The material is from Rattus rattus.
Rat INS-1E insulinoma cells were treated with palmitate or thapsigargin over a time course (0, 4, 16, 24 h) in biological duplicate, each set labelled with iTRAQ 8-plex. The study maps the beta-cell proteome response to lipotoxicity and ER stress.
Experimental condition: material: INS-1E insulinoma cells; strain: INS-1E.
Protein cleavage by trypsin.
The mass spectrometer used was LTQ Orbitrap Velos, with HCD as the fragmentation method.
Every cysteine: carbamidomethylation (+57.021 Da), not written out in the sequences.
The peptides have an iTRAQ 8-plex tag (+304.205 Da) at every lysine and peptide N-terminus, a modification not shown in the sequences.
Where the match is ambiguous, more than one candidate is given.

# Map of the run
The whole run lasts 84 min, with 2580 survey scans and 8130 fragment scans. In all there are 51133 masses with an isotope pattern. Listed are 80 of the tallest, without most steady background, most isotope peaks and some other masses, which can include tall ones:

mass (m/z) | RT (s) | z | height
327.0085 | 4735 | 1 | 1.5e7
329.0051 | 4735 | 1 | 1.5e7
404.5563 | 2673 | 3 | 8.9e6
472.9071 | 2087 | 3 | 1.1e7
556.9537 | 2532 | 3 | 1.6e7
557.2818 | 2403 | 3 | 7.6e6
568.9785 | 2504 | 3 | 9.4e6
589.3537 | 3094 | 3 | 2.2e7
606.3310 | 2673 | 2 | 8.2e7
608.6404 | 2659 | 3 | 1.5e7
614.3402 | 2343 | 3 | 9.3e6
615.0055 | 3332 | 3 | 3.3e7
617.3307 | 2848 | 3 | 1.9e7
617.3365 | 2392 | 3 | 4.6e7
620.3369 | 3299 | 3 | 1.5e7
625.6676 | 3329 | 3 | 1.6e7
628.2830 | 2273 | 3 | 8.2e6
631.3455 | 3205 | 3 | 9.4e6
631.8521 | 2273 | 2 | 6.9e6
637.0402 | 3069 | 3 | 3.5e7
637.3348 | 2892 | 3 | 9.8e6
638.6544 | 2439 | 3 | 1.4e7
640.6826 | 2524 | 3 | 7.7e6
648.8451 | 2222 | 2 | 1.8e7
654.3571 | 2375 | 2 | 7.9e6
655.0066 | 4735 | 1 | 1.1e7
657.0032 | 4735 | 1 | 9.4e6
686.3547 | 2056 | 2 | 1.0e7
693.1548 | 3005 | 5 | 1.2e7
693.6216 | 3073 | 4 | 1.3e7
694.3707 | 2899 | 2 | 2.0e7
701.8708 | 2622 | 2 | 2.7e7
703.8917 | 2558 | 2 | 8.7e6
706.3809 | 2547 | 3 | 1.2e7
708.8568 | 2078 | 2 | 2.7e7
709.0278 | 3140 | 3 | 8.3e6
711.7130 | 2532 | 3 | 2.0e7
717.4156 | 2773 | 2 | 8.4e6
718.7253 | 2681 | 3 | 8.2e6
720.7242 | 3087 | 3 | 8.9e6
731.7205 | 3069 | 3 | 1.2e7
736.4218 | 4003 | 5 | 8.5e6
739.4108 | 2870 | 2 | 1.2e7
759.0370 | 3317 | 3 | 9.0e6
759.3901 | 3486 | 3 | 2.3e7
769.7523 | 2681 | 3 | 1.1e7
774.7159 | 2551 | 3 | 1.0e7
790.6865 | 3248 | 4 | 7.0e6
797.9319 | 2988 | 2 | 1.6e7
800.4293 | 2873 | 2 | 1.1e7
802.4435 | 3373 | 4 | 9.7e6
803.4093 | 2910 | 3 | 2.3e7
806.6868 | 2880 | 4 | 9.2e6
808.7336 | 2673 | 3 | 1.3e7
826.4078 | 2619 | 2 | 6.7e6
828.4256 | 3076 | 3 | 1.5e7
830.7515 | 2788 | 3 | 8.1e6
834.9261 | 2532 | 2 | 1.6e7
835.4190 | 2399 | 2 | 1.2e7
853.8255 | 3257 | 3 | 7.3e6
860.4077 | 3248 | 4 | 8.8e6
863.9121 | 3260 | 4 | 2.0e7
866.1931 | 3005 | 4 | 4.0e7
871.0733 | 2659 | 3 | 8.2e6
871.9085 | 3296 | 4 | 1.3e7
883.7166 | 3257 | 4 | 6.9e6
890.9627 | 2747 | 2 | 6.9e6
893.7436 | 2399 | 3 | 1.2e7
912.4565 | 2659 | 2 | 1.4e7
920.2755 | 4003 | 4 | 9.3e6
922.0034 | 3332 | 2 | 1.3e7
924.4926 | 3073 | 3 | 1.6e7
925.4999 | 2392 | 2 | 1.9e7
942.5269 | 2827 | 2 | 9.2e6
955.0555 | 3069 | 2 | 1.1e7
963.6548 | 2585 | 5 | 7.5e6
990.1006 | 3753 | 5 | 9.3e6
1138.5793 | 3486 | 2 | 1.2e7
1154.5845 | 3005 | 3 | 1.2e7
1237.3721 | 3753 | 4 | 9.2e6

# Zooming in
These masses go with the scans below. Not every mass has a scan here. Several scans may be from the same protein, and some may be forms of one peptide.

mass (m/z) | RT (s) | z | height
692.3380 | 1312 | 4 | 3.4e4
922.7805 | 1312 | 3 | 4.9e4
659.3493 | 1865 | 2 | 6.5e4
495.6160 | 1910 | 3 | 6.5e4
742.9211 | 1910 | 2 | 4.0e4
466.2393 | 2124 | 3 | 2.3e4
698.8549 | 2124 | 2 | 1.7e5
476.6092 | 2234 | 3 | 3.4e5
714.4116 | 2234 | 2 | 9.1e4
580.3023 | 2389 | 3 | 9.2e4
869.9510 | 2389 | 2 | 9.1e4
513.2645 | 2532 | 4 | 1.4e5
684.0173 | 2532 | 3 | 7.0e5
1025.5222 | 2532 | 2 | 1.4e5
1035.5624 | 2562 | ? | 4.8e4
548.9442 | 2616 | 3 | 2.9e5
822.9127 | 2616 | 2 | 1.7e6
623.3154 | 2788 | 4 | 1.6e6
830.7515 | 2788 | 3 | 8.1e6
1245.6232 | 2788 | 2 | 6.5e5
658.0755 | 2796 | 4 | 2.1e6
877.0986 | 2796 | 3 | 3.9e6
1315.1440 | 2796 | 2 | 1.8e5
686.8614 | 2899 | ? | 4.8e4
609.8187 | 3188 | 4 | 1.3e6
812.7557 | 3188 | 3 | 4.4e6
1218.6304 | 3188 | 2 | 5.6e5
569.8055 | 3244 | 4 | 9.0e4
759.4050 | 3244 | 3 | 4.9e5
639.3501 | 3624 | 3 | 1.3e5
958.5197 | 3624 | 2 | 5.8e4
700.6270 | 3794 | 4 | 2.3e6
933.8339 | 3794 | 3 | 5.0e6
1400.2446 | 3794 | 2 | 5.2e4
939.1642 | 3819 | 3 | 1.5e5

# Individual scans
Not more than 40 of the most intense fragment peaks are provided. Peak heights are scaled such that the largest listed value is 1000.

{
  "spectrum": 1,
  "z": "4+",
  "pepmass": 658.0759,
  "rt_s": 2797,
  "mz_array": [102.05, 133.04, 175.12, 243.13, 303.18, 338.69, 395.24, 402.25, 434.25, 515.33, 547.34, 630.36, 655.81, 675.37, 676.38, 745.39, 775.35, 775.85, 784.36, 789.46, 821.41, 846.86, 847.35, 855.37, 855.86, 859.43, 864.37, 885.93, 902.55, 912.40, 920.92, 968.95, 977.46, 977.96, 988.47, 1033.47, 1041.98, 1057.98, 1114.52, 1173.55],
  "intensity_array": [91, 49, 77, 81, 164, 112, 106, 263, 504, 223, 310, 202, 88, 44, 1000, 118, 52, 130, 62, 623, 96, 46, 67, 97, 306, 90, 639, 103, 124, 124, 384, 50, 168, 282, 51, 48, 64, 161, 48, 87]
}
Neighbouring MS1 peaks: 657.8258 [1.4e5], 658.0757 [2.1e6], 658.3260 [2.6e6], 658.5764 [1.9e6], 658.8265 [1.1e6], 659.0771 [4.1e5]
Interpretation: EIELLCQEHGQENDDLVQR (prob. 99%)
Ions assigned:
mz,ion
102.05,immonium E
133.04,immonium C(cam)
175.12,y1
243.13,int(IE)
303.18,y2
402.25,y3
434.25,b1
515.33,y4
547.34,b2
630.36,y5
655.81,y11++
676.38,b3
745.39,y6
775.35,y13-H2O++
775.85,y13-NH3++
784.36,y13++
789.46,b4
821.41,b11++
855.37,y14-H2O++
855.86,y14-NH3++
859.43,y7
864.37,y14++
885.93,b12++
902.55,b5
912.40,y15-NH3++
920.92,y15++
968.95,y16-NH3++
977.46,y16++
977.96,y16++ isotope
988.47,y8
1033.47,y17-NH3++
1041.98,y17++
1057.98,b15++
1114.52,b16++
1173.55,y10

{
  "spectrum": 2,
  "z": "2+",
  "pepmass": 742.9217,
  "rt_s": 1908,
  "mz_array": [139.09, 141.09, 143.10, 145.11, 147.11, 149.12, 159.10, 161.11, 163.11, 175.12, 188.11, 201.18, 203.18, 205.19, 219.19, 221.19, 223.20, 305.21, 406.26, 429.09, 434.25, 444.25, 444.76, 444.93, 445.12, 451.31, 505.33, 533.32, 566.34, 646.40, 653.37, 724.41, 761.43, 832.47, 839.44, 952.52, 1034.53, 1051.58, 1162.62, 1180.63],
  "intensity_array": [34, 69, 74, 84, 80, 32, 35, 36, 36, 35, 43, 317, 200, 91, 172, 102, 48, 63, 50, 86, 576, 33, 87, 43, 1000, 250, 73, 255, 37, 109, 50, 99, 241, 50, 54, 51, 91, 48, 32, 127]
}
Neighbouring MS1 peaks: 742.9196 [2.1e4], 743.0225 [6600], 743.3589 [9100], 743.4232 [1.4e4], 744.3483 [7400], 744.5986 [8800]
Interpretation: EVLDASDK (prob. 99%)
Ions assigned:
mz,ion
305.21,cleaved tag
406.26,a1
434.25,b1
451.31,y1
505.33,a2
533.32,b2
566.34,y2
646.40,b3
653.37,y3
724.41,y4
761.43,b4
832.47,b5
839.44,y5
952.52,y6
1034.53,b7
1051.58,y7

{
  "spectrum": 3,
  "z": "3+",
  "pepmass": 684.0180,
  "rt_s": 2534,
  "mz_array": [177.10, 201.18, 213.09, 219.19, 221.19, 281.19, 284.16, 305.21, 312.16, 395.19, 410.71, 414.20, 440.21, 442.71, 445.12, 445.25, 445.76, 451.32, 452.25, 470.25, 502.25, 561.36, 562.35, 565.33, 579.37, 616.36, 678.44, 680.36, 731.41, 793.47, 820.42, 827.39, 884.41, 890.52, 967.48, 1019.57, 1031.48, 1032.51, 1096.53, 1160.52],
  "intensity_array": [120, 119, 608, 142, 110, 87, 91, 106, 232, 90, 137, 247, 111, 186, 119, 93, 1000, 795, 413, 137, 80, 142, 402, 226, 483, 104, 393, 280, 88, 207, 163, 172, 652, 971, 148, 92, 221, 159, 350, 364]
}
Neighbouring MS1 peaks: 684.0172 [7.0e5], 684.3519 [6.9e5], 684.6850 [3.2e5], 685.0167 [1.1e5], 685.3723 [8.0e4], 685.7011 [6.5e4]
Interpretation: M(ox)IDM(ox)GFEPDVQK (prob. 99%)
Ions assigned:
mz,ion
213.09,int(PD)
305.21,cleaved tag
312.16,int(PDV)
440.21,int(PDVQ)
445.76,y5++
451.32,y1
452.25,b1
561.36,y2-H2O
562.35,y2-NH3
565.33,b2
579.37,y2
616.36,b3-CH4SO
678.44,y3
680.36,b3
793.47,y4
820.42,b5-CH4SO
827.39,b4
884.41,b5
890.52,y5
967.48,b6-CH4SO
1019.57,y6
1031.48,b6
1096.53,b7-CH4SO
1160.52,b7

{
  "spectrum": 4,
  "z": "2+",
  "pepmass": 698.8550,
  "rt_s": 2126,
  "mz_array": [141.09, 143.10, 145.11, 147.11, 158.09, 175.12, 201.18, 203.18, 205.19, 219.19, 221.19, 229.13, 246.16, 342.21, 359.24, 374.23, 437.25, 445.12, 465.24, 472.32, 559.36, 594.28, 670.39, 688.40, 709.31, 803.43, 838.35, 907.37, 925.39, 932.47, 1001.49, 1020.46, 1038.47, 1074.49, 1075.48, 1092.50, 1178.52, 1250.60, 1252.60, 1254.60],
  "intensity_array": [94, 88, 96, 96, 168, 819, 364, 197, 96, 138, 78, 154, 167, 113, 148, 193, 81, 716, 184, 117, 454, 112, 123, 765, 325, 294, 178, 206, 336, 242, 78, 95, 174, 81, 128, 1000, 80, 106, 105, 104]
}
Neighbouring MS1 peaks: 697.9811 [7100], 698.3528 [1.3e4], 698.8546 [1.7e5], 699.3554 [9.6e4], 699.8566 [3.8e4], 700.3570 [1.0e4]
Interpretation: CEDESLLAR (prob. 99%)
Ions assigned:
mz,ion
158.09,y1-NH3
175.12,y1
229.13,y2-NH3
246.16,y2
342.21,y3-NH3
359.24,y3
437.25,a1
465.24,b1
472.32,y4
559.36,y5
594.28,b2
670.39,y6-H2O
688.40,y6
709.31,b3
803.43,y7
838.35,b4
907.37,b5-H2O
925.39,b5
932.47,y8
1020.46,b6-H2O
1038.47,b6

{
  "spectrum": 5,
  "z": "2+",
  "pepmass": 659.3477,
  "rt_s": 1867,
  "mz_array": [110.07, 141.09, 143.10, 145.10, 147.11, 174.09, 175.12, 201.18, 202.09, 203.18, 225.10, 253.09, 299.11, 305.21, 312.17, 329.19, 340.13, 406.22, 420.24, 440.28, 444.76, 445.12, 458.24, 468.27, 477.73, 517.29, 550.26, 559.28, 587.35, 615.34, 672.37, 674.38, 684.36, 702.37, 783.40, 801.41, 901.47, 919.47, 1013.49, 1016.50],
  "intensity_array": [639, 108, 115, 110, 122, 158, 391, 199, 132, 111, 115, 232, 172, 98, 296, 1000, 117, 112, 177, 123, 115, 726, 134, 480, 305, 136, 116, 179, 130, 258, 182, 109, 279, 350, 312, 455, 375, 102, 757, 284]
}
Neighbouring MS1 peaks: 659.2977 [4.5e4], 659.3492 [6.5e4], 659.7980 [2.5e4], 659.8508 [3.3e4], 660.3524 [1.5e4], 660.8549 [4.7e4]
Interpretation: PDELTEPGR (prob. 99%)
Ions assigned:
mz,ion
175.12,y1
305.21,cleaved tag
312.17,y3-NH3
329.19,y3
458.24,y4
517.29,b2
559.28,y5
672.37,y6
783.40,y7-H2O
801.41,y7

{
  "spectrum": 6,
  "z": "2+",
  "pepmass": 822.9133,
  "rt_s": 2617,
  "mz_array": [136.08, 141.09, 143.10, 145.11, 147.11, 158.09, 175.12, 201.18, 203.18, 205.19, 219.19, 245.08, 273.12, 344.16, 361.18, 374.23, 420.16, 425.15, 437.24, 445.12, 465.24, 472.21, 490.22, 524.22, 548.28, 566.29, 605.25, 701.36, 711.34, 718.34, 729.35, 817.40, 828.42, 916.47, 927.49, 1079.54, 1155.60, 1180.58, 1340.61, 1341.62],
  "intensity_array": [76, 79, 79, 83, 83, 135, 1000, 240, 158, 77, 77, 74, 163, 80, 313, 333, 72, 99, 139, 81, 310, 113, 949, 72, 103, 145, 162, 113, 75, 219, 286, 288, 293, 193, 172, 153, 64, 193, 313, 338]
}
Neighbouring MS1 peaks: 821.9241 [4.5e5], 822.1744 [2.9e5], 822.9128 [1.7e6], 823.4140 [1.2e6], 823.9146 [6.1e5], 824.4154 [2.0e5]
Interpretation: CTYVVLDEADR (prob. 99%)
Ions assigned:
mz,ion
136.08,immonium Y
158.09,y1-NH3
175.12,y1
245.08,int(DE)
273.12,y2-NH3
344.16,y3-NH3
361.18,y3
437.24,a1
465.24,b1
472.21,y4-H2O
490.22,y4
548.28,b2-H2O
566.29,b2
605.25,y5
701.36,a3
711.34,b3-H2O
718.34,y6
729.35,b3
817.40,y7
828.42,b4
916.47,y8
927.49,b5
1079.54,y9
1155.60,b7
1180.58,y10

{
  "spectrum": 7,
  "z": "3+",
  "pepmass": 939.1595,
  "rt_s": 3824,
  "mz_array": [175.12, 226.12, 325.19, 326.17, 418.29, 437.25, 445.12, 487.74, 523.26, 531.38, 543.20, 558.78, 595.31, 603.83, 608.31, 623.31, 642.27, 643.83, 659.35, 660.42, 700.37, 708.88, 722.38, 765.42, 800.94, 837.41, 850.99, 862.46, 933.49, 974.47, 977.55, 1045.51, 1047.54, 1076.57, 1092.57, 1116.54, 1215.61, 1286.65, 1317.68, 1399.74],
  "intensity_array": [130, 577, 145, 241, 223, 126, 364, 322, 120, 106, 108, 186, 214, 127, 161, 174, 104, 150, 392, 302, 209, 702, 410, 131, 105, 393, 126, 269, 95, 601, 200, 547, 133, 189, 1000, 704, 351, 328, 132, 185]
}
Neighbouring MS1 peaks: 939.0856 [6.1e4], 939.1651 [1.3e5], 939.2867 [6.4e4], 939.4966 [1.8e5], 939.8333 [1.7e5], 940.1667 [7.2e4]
Interpretation: none found

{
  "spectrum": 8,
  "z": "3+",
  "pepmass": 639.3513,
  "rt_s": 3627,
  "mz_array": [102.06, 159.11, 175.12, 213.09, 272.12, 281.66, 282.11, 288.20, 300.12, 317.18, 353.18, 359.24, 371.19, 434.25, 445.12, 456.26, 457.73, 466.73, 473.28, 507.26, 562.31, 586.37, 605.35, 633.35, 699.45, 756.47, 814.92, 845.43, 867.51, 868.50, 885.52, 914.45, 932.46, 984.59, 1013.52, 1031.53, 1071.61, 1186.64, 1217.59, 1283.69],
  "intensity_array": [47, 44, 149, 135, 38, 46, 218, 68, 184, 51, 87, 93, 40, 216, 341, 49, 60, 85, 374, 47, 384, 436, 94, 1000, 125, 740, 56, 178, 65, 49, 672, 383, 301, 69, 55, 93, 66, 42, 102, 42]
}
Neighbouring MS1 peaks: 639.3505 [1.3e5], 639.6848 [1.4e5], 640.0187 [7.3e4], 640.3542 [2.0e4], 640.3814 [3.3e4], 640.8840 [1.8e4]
Interpretation: EQAPDSVEGLLNALR (prob. 99%)
Ions assigned:
mz,ion
102.06,immonium E
175.12,y1
213.09,int(PD)
282.11,int(PDS-H2O)
288.20,y2
300.12,int(PDS)
359.24,y3
434.25,b1
456.26,y4-NH3
473.28,y4
562.31,b2
586.37,y5
605.35,a3
633.35,b3
699.45,y6
756.47,y7
845.43,b5
867.51,y8-H2O
868.50,y8-H2O isotope
885.52,y8
914.45,b6-H2O
932.46,b6
984.59,y9
1013.52,b7-H2O
1031.53,b7
1071.61,y10
1186.64,y11
1217.59,b9
1283.69,y12

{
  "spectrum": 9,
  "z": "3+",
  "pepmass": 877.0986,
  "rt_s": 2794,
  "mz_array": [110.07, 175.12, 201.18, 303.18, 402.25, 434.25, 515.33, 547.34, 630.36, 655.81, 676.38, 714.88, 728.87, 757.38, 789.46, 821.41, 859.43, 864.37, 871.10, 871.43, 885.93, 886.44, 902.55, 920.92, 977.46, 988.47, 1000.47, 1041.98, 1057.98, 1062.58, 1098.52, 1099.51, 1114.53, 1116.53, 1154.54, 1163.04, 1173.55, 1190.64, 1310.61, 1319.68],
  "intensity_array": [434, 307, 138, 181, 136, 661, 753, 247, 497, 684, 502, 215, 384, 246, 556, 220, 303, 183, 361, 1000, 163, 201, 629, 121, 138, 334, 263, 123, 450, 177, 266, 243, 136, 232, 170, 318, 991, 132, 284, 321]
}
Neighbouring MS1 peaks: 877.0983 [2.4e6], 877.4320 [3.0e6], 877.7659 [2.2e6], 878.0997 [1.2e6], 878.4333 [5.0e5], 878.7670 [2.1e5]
Same neutral mass as scan 1, in a different charge state and at about the same time. Shared peaks include scan 1's y7, y8, y10, y11++, y14++, y15++, y16++ and y17++.
Interpretation: EIELLCQEHGQENDDLVQR (prob. 99%)
Ions assigned:
mz,ion
110.07,immonium H
175.12,y1
303.18,y2
402.25,y3
434.25,b1
515.33,y4
547.34,b2
630.36,y5
655.81,y11++
676.38,b3
728.87,b9++
757.38,b10++
789.46,b4
821.41,b11++
859.43,y7
864.37,y14++
871.10,parent-H2O+++
871.43,parent-NH3+++
885.93,b12++
886.44,b12++ isotope
902.55,b5
920.92,y15++
977.46,y16++
988.47,y8
1000.47,b14++
1041.98,y17++
1057.98,b15++
1062.58,b6
1098.52,y18++
1099.51,y9-NH3
1114.53,b16++
1116.53,y9
1173.55,y10
1190.64,b7
1310.61,y11
1319.68,b8

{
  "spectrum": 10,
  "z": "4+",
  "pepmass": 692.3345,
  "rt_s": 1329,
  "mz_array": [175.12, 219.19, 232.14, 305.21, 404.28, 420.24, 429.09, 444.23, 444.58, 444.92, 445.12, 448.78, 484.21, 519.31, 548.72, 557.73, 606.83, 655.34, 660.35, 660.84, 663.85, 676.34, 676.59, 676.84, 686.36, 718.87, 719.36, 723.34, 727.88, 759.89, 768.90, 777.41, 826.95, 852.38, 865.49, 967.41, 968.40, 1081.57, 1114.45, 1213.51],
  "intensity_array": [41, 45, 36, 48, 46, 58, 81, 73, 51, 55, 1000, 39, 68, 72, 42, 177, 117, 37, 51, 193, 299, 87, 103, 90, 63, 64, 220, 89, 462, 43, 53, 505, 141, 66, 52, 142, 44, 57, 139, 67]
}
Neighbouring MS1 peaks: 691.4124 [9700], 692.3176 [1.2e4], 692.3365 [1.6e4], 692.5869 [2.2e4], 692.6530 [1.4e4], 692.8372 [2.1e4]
Interpretation: DSSEEDM(ox)VVQNSNDTTSKR (prob. 99%)
Ions assigned:
mz,ion
175.12,y1
305.21,cleaved tag
420.24,b1
448.78,y5++
606.83,y8++
655.34,y9-NH3++
663.85,y9++
676.34,parent-CH4SO++++
676.59,parent-CH4SO++++ isotope
676.84,parent-CH4SO++++ 2nd isotope
718.87,y10-H2O++
719.36,y10-NH3++
723.34,b4
727.88,y10++
768.90,y11-NH3++
777.41,y11++
826.95,y12++
852.38,b5
967.41,b6
968.40,b6 isotope
1114.45,b7
1213.51,b8

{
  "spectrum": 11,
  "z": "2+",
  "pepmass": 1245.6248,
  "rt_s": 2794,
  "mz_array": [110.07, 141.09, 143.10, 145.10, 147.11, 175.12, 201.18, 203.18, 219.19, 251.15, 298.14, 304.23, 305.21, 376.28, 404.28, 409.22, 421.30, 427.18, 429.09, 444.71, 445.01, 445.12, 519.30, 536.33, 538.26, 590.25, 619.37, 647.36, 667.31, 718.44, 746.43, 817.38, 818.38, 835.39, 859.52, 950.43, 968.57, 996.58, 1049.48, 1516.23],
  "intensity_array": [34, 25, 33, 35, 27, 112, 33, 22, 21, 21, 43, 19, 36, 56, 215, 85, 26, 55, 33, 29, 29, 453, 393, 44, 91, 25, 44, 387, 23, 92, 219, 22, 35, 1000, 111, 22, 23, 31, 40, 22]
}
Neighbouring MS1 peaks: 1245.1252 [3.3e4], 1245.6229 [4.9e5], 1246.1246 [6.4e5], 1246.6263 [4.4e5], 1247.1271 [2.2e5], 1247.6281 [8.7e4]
Interpretation: VDQVLHTQTDVDPAEEYAR (prob. 99%)
Ions assigned:
mz,ion
110.07,immonium H
175.12,y1
251.15,int(LH)
298.14,int(PAE)
305.21,cleaved tag
376.28,a1
404.28,b1
409.22,y3
427.18,int(DVDP)
519.30,b2
538.26,y4
590.25,int(PAEEY)
619.37,a3
647.36,b3
667.31,y5
718.44,a4
746.43,b4
817.38,y7-H2O
818.38,y7-NH3
835.39,y7
859.52,b5
950.43,y8
996.58,b6
1049.48,y9

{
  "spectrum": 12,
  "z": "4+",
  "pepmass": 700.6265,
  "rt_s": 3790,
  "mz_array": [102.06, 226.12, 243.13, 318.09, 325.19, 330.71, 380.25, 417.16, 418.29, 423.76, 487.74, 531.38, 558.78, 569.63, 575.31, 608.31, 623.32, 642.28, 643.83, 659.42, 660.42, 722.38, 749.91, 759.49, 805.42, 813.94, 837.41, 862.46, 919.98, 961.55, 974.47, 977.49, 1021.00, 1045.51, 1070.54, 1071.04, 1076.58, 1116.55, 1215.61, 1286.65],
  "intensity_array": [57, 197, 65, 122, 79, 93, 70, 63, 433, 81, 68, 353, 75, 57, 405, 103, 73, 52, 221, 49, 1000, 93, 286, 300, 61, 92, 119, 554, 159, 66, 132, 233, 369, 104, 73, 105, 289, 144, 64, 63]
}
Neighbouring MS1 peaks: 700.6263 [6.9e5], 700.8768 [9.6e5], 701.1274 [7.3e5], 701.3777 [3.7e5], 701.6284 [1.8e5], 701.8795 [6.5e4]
Interpretation: LLEVSDDPQVLAVAAHDVGEYVR (prob. 99%)
Ions assigned:
mz,ion
102.06,immonium E
226.12,int(PQ)
243.13,int(LE)
318.09,int(SDD)
325.19,int(PQV)
417.16,int(VSDD)
418.29,b1
487.74,y8++
531.38,b2
558.78,y10++
575.31,y16+++
608.31,y11++
623.32,y5
643.83,y12++
660.42,b3
722.38,y6
749.91,y14++
759.49,b4
805.42,y15-NH3++
813.94,y15++
837.41,y7
862.46,y16++
919.98,y17++
961.55,b6
974.47,y8
977.49,y18++
1021.00,y19++
1045.51,y9
1070.54,y20++
1071.04,y20++ isotope
1076.58,b7
1116.55,y10
1215.61,y11
1286.65,y12

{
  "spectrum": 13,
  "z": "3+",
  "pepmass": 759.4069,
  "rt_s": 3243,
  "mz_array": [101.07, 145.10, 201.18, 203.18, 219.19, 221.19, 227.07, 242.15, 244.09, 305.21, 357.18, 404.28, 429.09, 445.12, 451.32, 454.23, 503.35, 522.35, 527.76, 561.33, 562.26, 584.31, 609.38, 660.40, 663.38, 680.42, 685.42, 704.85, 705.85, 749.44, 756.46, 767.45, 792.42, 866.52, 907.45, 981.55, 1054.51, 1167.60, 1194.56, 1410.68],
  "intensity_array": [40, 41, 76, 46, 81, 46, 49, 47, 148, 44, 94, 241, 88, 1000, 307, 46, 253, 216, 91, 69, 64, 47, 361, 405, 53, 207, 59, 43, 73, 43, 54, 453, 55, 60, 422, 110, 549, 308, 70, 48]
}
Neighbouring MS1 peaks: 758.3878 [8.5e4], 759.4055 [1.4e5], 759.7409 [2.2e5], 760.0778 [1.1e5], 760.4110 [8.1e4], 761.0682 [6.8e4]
Interpretation: VVCEDFLQDVSASAK (prob. 99%)
Ions assigned:
mz,ion
101.07,immonium Q
242.15,int(LQ)
244.09,int(QD)
305.21,cleaved tag
357.18,int(LQD)
404.28,b1
451.32,y1
503.35,b2
522.35,y2
609.38,y3
663.38,b3
680.42,y4
749.44,y5-H2O
767.45,y5
792.42,b4
866.52,y6
907.45,b5
981.55,y7
1054.51,b6
1167.60,b7
1410.68,b9

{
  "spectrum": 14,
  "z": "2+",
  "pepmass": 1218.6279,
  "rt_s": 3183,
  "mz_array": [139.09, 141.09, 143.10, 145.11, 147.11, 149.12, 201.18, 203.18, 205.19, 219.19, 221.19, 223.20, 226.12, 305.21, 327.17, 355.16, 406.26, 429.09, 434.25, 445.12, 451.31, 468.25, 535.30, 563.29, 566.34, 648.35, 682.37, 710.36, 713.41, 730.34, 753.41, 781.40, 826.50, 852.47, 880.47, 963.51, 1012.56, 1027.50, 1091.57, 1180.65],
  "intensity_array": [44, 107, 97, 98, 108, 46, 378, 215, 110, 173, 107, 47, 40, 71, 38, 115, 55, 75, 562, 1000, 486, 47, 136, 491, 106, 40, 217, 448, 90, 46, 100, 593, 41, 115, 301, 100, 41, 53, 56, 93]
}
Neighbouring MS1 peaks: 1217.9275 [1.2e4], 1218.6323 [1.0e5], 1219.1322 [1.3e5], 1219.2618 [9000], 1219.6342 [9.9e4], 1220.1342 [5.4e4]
Interpretation: EEFAVM(ox)QTPAGELFDK (prob. 99%)
Ions assigned:
mz,ion
226.12,int(PAG)
305.21,cleaved tag
327.17,int(QTP)
355.16,int(PAGE)
406.26,a1
434.25,b1
451.31,y1
468.25,int(PAGEL)
535.30,a2
563.29,b2
566.34,y2
682.37,a3
710.36,b3
713.41,y3
753.41,a4
781.40,b4
826.50,y4
852.47,a5
880.47,b5
963.51,b6-CH4SO
1012.56,y6
1027.50,b6
1091.57,b7-CH4SO
1180.65,y8

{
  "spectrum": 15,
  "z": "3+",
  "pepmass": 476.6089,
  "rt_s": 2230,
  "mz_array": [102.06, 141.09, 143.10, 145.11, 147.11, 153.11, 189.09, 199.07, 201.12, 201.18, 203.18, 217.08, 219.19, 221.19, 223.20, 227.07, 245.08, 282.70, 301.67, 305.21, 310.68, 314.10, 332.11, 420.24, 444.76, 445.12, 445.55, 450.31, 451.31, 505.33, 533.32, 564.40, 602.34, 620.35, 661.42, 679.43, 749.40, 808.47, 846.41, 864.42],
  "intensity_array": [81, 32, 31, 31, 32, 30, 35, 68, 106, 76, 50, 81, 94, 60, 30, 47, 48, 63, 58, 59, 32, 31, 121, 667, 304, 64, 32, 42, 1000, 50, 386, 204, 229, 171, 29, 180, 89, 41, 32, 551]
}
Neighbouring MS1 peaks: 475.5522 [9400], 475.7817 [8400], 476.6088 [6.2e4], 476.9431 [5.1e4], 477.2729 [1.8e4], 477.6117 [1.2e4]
Interpretation: DISEDIK (prob. 90%) / DISEDLK (prob. 10%)
I/L variants: identical fragment masses.
Ions assigned for the leading candidate:
mz,ion
102.06,immonium E
189.09,int(SE-CO)
199.07,int(SE-H2O)
201.12,int(IS)
217.08,int(SE)
227.07,int(ED-H2O)
245.08,int(ED)
282.70,y2++
305.21,cleaved tag
314.10,int(SED-H2O)
332.11,int(SED)
420.24,b1
451.31,y1
505.33,a2
533.32,b2
564.40,y2
602.34,b3-H2O
620.35,b3
661.42,y3-H2O
679.43,y3
749.40,b4
808.47,y4
846.41,b5-H2O
864.42,b5

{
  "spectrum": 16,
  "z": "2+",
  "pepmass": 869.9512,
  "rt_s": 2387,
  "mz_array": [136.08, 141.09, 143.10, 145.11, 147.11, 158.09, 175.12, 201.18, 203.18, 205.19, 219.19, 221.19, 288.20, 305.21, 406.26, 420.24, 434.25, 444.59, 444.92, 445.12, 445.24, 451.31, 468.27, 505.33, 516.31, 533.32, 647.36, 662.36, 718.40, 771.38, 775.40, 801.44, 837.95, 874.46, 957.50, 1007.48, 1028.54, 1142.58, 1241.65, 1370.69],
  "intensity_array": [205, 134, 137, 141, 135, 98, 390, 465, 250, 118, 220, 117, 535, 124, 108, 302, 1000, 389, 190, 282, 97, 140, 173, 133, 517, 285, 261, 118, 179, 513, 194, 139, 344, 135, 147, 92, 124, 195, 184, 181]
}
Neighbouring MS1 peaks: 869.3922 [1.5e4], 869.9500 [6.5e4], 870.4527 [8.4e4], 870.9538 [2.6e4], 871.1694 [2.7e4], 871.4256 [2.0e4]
Interpretation: EVNAM(ox)VGSDVELR (prob. 99%)
Ions assigned:
mz,ion
158.09,y1-NH3
175.12,y1
288.20,y2
305.21,cleaved tag
406.26,a1
434.25,b1
505.33,a2
516.31,y4
533.32,b2
647.36,b3
718.40,b4
775.40,y7
801.44,b5-CH4SO
837.95,parent-CH4SO++
874.46,y8
957.50,y9-CH4SO
1028.54,y10-CH4SO
1142.58,y11-CH4SO
1241.65,y12-CH4SO

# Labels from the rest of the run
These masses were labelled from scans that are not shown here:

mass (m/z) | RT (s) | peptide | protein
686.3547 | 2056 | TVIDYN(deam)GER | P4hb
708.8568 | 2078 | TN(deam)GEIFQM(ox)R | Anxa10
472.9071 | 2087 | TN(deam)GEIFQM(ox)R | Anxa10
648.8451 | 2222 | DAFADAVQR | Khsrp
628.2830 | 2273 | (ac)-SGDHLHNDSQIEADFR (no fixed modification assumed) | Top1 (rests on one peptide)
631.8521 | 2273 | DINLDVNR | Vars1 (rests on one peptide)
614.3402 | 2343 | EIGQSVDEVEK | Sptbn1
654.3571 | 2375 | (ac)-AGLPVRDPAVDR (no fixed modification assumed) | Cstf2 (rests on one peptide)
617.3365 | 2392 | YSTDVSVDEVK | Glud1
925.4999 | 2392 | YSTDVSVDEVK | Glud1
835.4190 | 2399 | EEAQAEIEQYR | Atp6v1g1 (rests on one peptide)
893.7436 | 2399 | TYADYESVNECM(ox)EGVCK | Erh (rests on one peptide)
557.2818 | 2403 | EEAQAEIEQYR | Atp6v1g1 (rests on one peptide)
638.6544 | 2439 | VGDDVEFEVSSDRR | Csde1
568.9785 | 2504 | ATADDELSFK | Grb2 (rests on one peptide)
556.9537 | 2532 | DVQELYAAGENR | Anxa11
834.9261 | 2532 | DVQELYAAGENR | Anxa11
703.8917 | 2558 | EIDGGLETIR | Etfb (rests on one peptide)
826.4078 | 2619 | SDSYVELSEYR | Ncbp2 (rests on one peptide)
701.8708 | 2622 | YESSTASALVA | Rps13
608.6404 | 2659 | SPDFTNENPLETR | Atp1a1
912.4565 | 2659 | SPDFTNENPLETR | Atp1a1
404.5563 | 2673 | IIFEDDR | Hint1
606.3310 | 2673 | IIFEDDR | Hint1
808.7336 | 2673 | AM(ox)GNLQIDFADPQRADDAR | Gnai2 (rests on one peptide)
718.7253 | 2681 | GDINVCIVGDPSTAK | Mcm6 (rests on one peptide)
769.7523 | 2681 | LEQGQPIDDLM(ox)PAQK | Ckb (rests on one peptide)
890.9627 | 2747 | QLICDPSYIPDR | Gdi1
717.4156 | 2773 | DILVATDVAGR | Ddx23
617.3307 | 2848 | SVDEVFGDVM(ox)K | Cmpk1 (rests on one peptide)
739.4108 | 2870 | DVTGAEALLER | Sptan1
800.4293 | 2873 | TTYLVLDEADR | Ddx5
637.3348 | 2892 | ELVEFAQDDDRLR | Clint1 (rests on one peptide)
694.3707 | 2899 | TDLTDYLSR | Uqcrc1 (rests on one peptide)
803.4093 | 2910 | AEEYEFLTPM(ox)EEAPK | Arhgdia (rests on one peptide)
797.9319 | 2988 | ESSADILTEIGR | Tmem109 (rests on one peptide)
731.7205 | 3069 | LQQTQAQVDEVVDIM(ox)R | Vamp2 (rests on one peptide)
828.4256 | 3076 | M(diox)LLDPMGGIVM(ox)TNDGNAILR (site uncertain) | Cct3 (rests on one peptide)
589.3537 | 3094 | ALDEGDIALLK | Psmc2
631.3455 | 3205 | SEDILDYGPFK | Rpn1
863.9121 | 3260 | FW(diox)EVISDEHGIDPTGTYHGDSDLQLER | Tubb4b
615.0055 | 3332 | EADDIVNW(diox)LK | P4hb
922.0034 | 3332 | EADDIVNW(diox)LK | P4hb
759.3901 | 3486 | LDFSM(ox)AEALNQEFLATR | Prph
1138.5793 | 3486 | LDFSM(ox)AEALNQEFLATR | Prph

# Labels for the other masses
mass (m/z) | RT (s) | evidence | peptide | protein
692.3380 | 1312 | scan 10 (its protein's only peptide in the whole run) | DSSEEDM(ox)VVQNSNDTTSKR | Bptf (rests on one peptide)
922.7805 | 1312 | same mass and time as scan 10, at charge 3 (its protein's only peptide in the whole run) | DSSEEDM(ox)VVQNSNDTTSKR | Bptf (rests on one peptide)
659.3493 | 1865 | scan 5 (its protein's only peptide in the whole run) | PDELTEPGR | Hmx1 (rests on one peptide)
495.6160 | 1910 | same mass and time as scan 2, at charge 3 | EVLDASDK | Prp4k
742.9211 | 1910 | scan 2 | EVLDASDK | Prp4k
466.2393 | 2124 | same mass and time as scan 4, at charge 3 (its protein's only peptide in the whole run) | CEDESLLAR | Nsd1 (rests on one peptide)
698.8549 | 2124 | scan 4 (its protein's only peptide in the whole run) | CEDESLLAR | Nsd1 (rests on one peptide)
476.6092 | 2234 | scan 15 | DISEDIK | Atp6v1h
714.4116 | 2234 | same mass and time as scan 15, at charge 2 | DISEDIK | Atp6v1h
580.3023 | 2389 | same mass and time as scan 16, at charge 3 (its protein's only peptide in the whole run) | EVNAM(ox)VGSDVELR | Icoslg (rests on one peptide)
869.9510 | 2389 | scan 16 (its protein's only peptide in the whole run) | EVNAM(ox)VGSDVELR | Icoslg (rests on one peptide)
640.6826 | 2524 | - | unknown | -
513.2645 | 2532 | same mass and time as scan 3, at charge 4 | M(ox)IDM(ox)GFEPDVQK | Ddx23
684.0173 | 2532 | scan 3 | M(ox)IDM(ox)GFEPDVQK | Ddx23
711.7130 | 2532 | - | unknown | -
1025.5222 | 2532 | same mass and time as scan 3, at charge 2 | M(ox)IDM(ox)GFEPDVQK | Ddx23
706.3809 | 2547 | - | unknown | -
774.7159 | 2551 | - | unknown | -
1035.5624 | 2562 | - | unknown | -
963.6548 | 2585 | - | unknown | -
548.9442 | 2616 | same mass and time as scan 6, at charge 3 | CTYVVLDEADR | Ddx23
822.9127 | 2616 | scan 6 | CTYVVLDEADR | Ddx23
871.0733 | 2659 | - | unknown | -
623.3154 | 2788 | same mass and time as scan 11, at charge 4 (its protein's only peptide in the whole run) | VDQVLHTQTDVDPAEEYAR | Thop1 (rests on one peptide)
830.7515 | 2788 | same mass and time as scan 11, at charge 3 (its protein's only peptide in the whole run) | VDQVLHTQTDVDPAEEYAR | Thop1 (rests on one peptide)
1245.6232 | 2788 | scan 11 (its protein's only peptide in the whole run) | VDQVLHTQTDVDPAEEYAR | Thop1 (rests on one peptide)
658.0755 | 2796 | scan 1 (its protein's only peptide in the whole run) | EIELLCQEHGQENDDLVQR | Mapre2 (rests on one peptide)
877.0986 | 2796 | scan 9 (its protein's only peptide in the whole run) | EIELLCQEHGQENDDLVQR | Mapre2 (rests on one peptide)
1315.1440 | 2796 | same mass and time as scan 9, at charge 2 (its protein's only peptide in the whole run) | EIELLCQEHGQENDDLVQR | Mapre2 (rests on one peptide)
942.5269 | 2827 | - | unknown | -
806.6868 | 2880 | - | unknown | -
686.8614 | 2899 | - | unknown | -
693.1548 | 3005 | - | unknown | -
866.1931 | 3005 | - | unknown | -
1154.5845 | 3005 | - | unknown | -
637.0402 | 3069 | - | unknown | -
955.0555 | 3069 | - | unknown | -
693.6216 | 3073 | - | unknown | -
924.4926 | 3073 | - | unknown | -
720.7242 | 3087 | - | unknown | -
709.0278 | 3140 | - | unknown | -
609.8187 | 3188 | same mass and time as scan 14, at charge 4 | EEFAVM(ox)QTPAGELFDK | Gcn1
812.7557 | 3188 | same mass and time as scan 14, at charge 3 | EEFAVM(ox)QTPAGELFDK | Gcn1
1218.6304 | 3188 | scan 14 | EEFAVM(ox)QTPAGELFDK | Gcn1
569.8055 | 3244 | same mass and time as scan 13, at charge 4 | VVCEDFLQDVSASAK | Parp1
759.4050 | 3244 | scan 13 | VVCEDFLQDVSASAK | Parp1
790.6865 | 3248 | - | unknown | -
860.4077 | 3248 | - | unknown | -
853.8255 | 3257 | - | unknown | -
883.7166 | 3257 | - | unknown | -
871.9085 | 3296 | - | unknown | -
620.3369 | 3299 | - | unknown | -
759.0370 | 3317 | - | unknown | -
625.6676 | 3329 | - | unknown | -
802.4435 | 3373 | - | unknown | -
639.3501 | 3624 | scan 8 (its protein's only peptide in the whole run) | EQAPDSVEGLLNALR | Cyria (rests on one peptide)
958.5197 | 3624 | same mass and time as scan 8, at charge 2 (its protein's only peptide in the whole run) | EQAPDSVEGLLNALR | Cyria (rests on one peptide)
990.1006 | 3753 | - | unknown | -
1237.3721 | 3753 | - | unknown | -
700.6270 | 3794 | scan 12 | LLEVSDDPQVLAVAAHDVGEYVR | Atp6v1h
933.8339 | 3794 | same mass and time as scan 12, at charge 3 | LLEVSDDPQVLAVAAHDVGEYVR | Atp6v1h
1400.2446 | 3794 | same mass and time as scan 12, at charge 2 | LLEVSDDPQVLAVAAHDVGEYVR | Atp6v1h
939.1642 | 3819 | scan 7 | unknown | -
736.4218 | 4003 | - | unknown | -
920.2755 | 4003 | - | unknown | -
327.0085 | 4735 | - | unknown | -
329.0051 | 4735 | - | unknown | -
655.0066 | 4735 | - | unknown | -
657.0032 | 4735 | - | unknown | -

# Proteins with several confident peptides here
- Scans 3 and 6: 2 peptides of Probable ATP-dependent RNA helicase DDX23 (Ddx23, A6KC96, Rattus norvegicus). These scans cover residues 542-564 of its 819 residues.
- Scans 12 and 15: 2 peptides of V-type proton ATPase subunit H (Atp6v1h, A0A8I5ZWI2, Rattus norvegicus). These scans cover residues 330-336 and 397-419 of its 491 residues.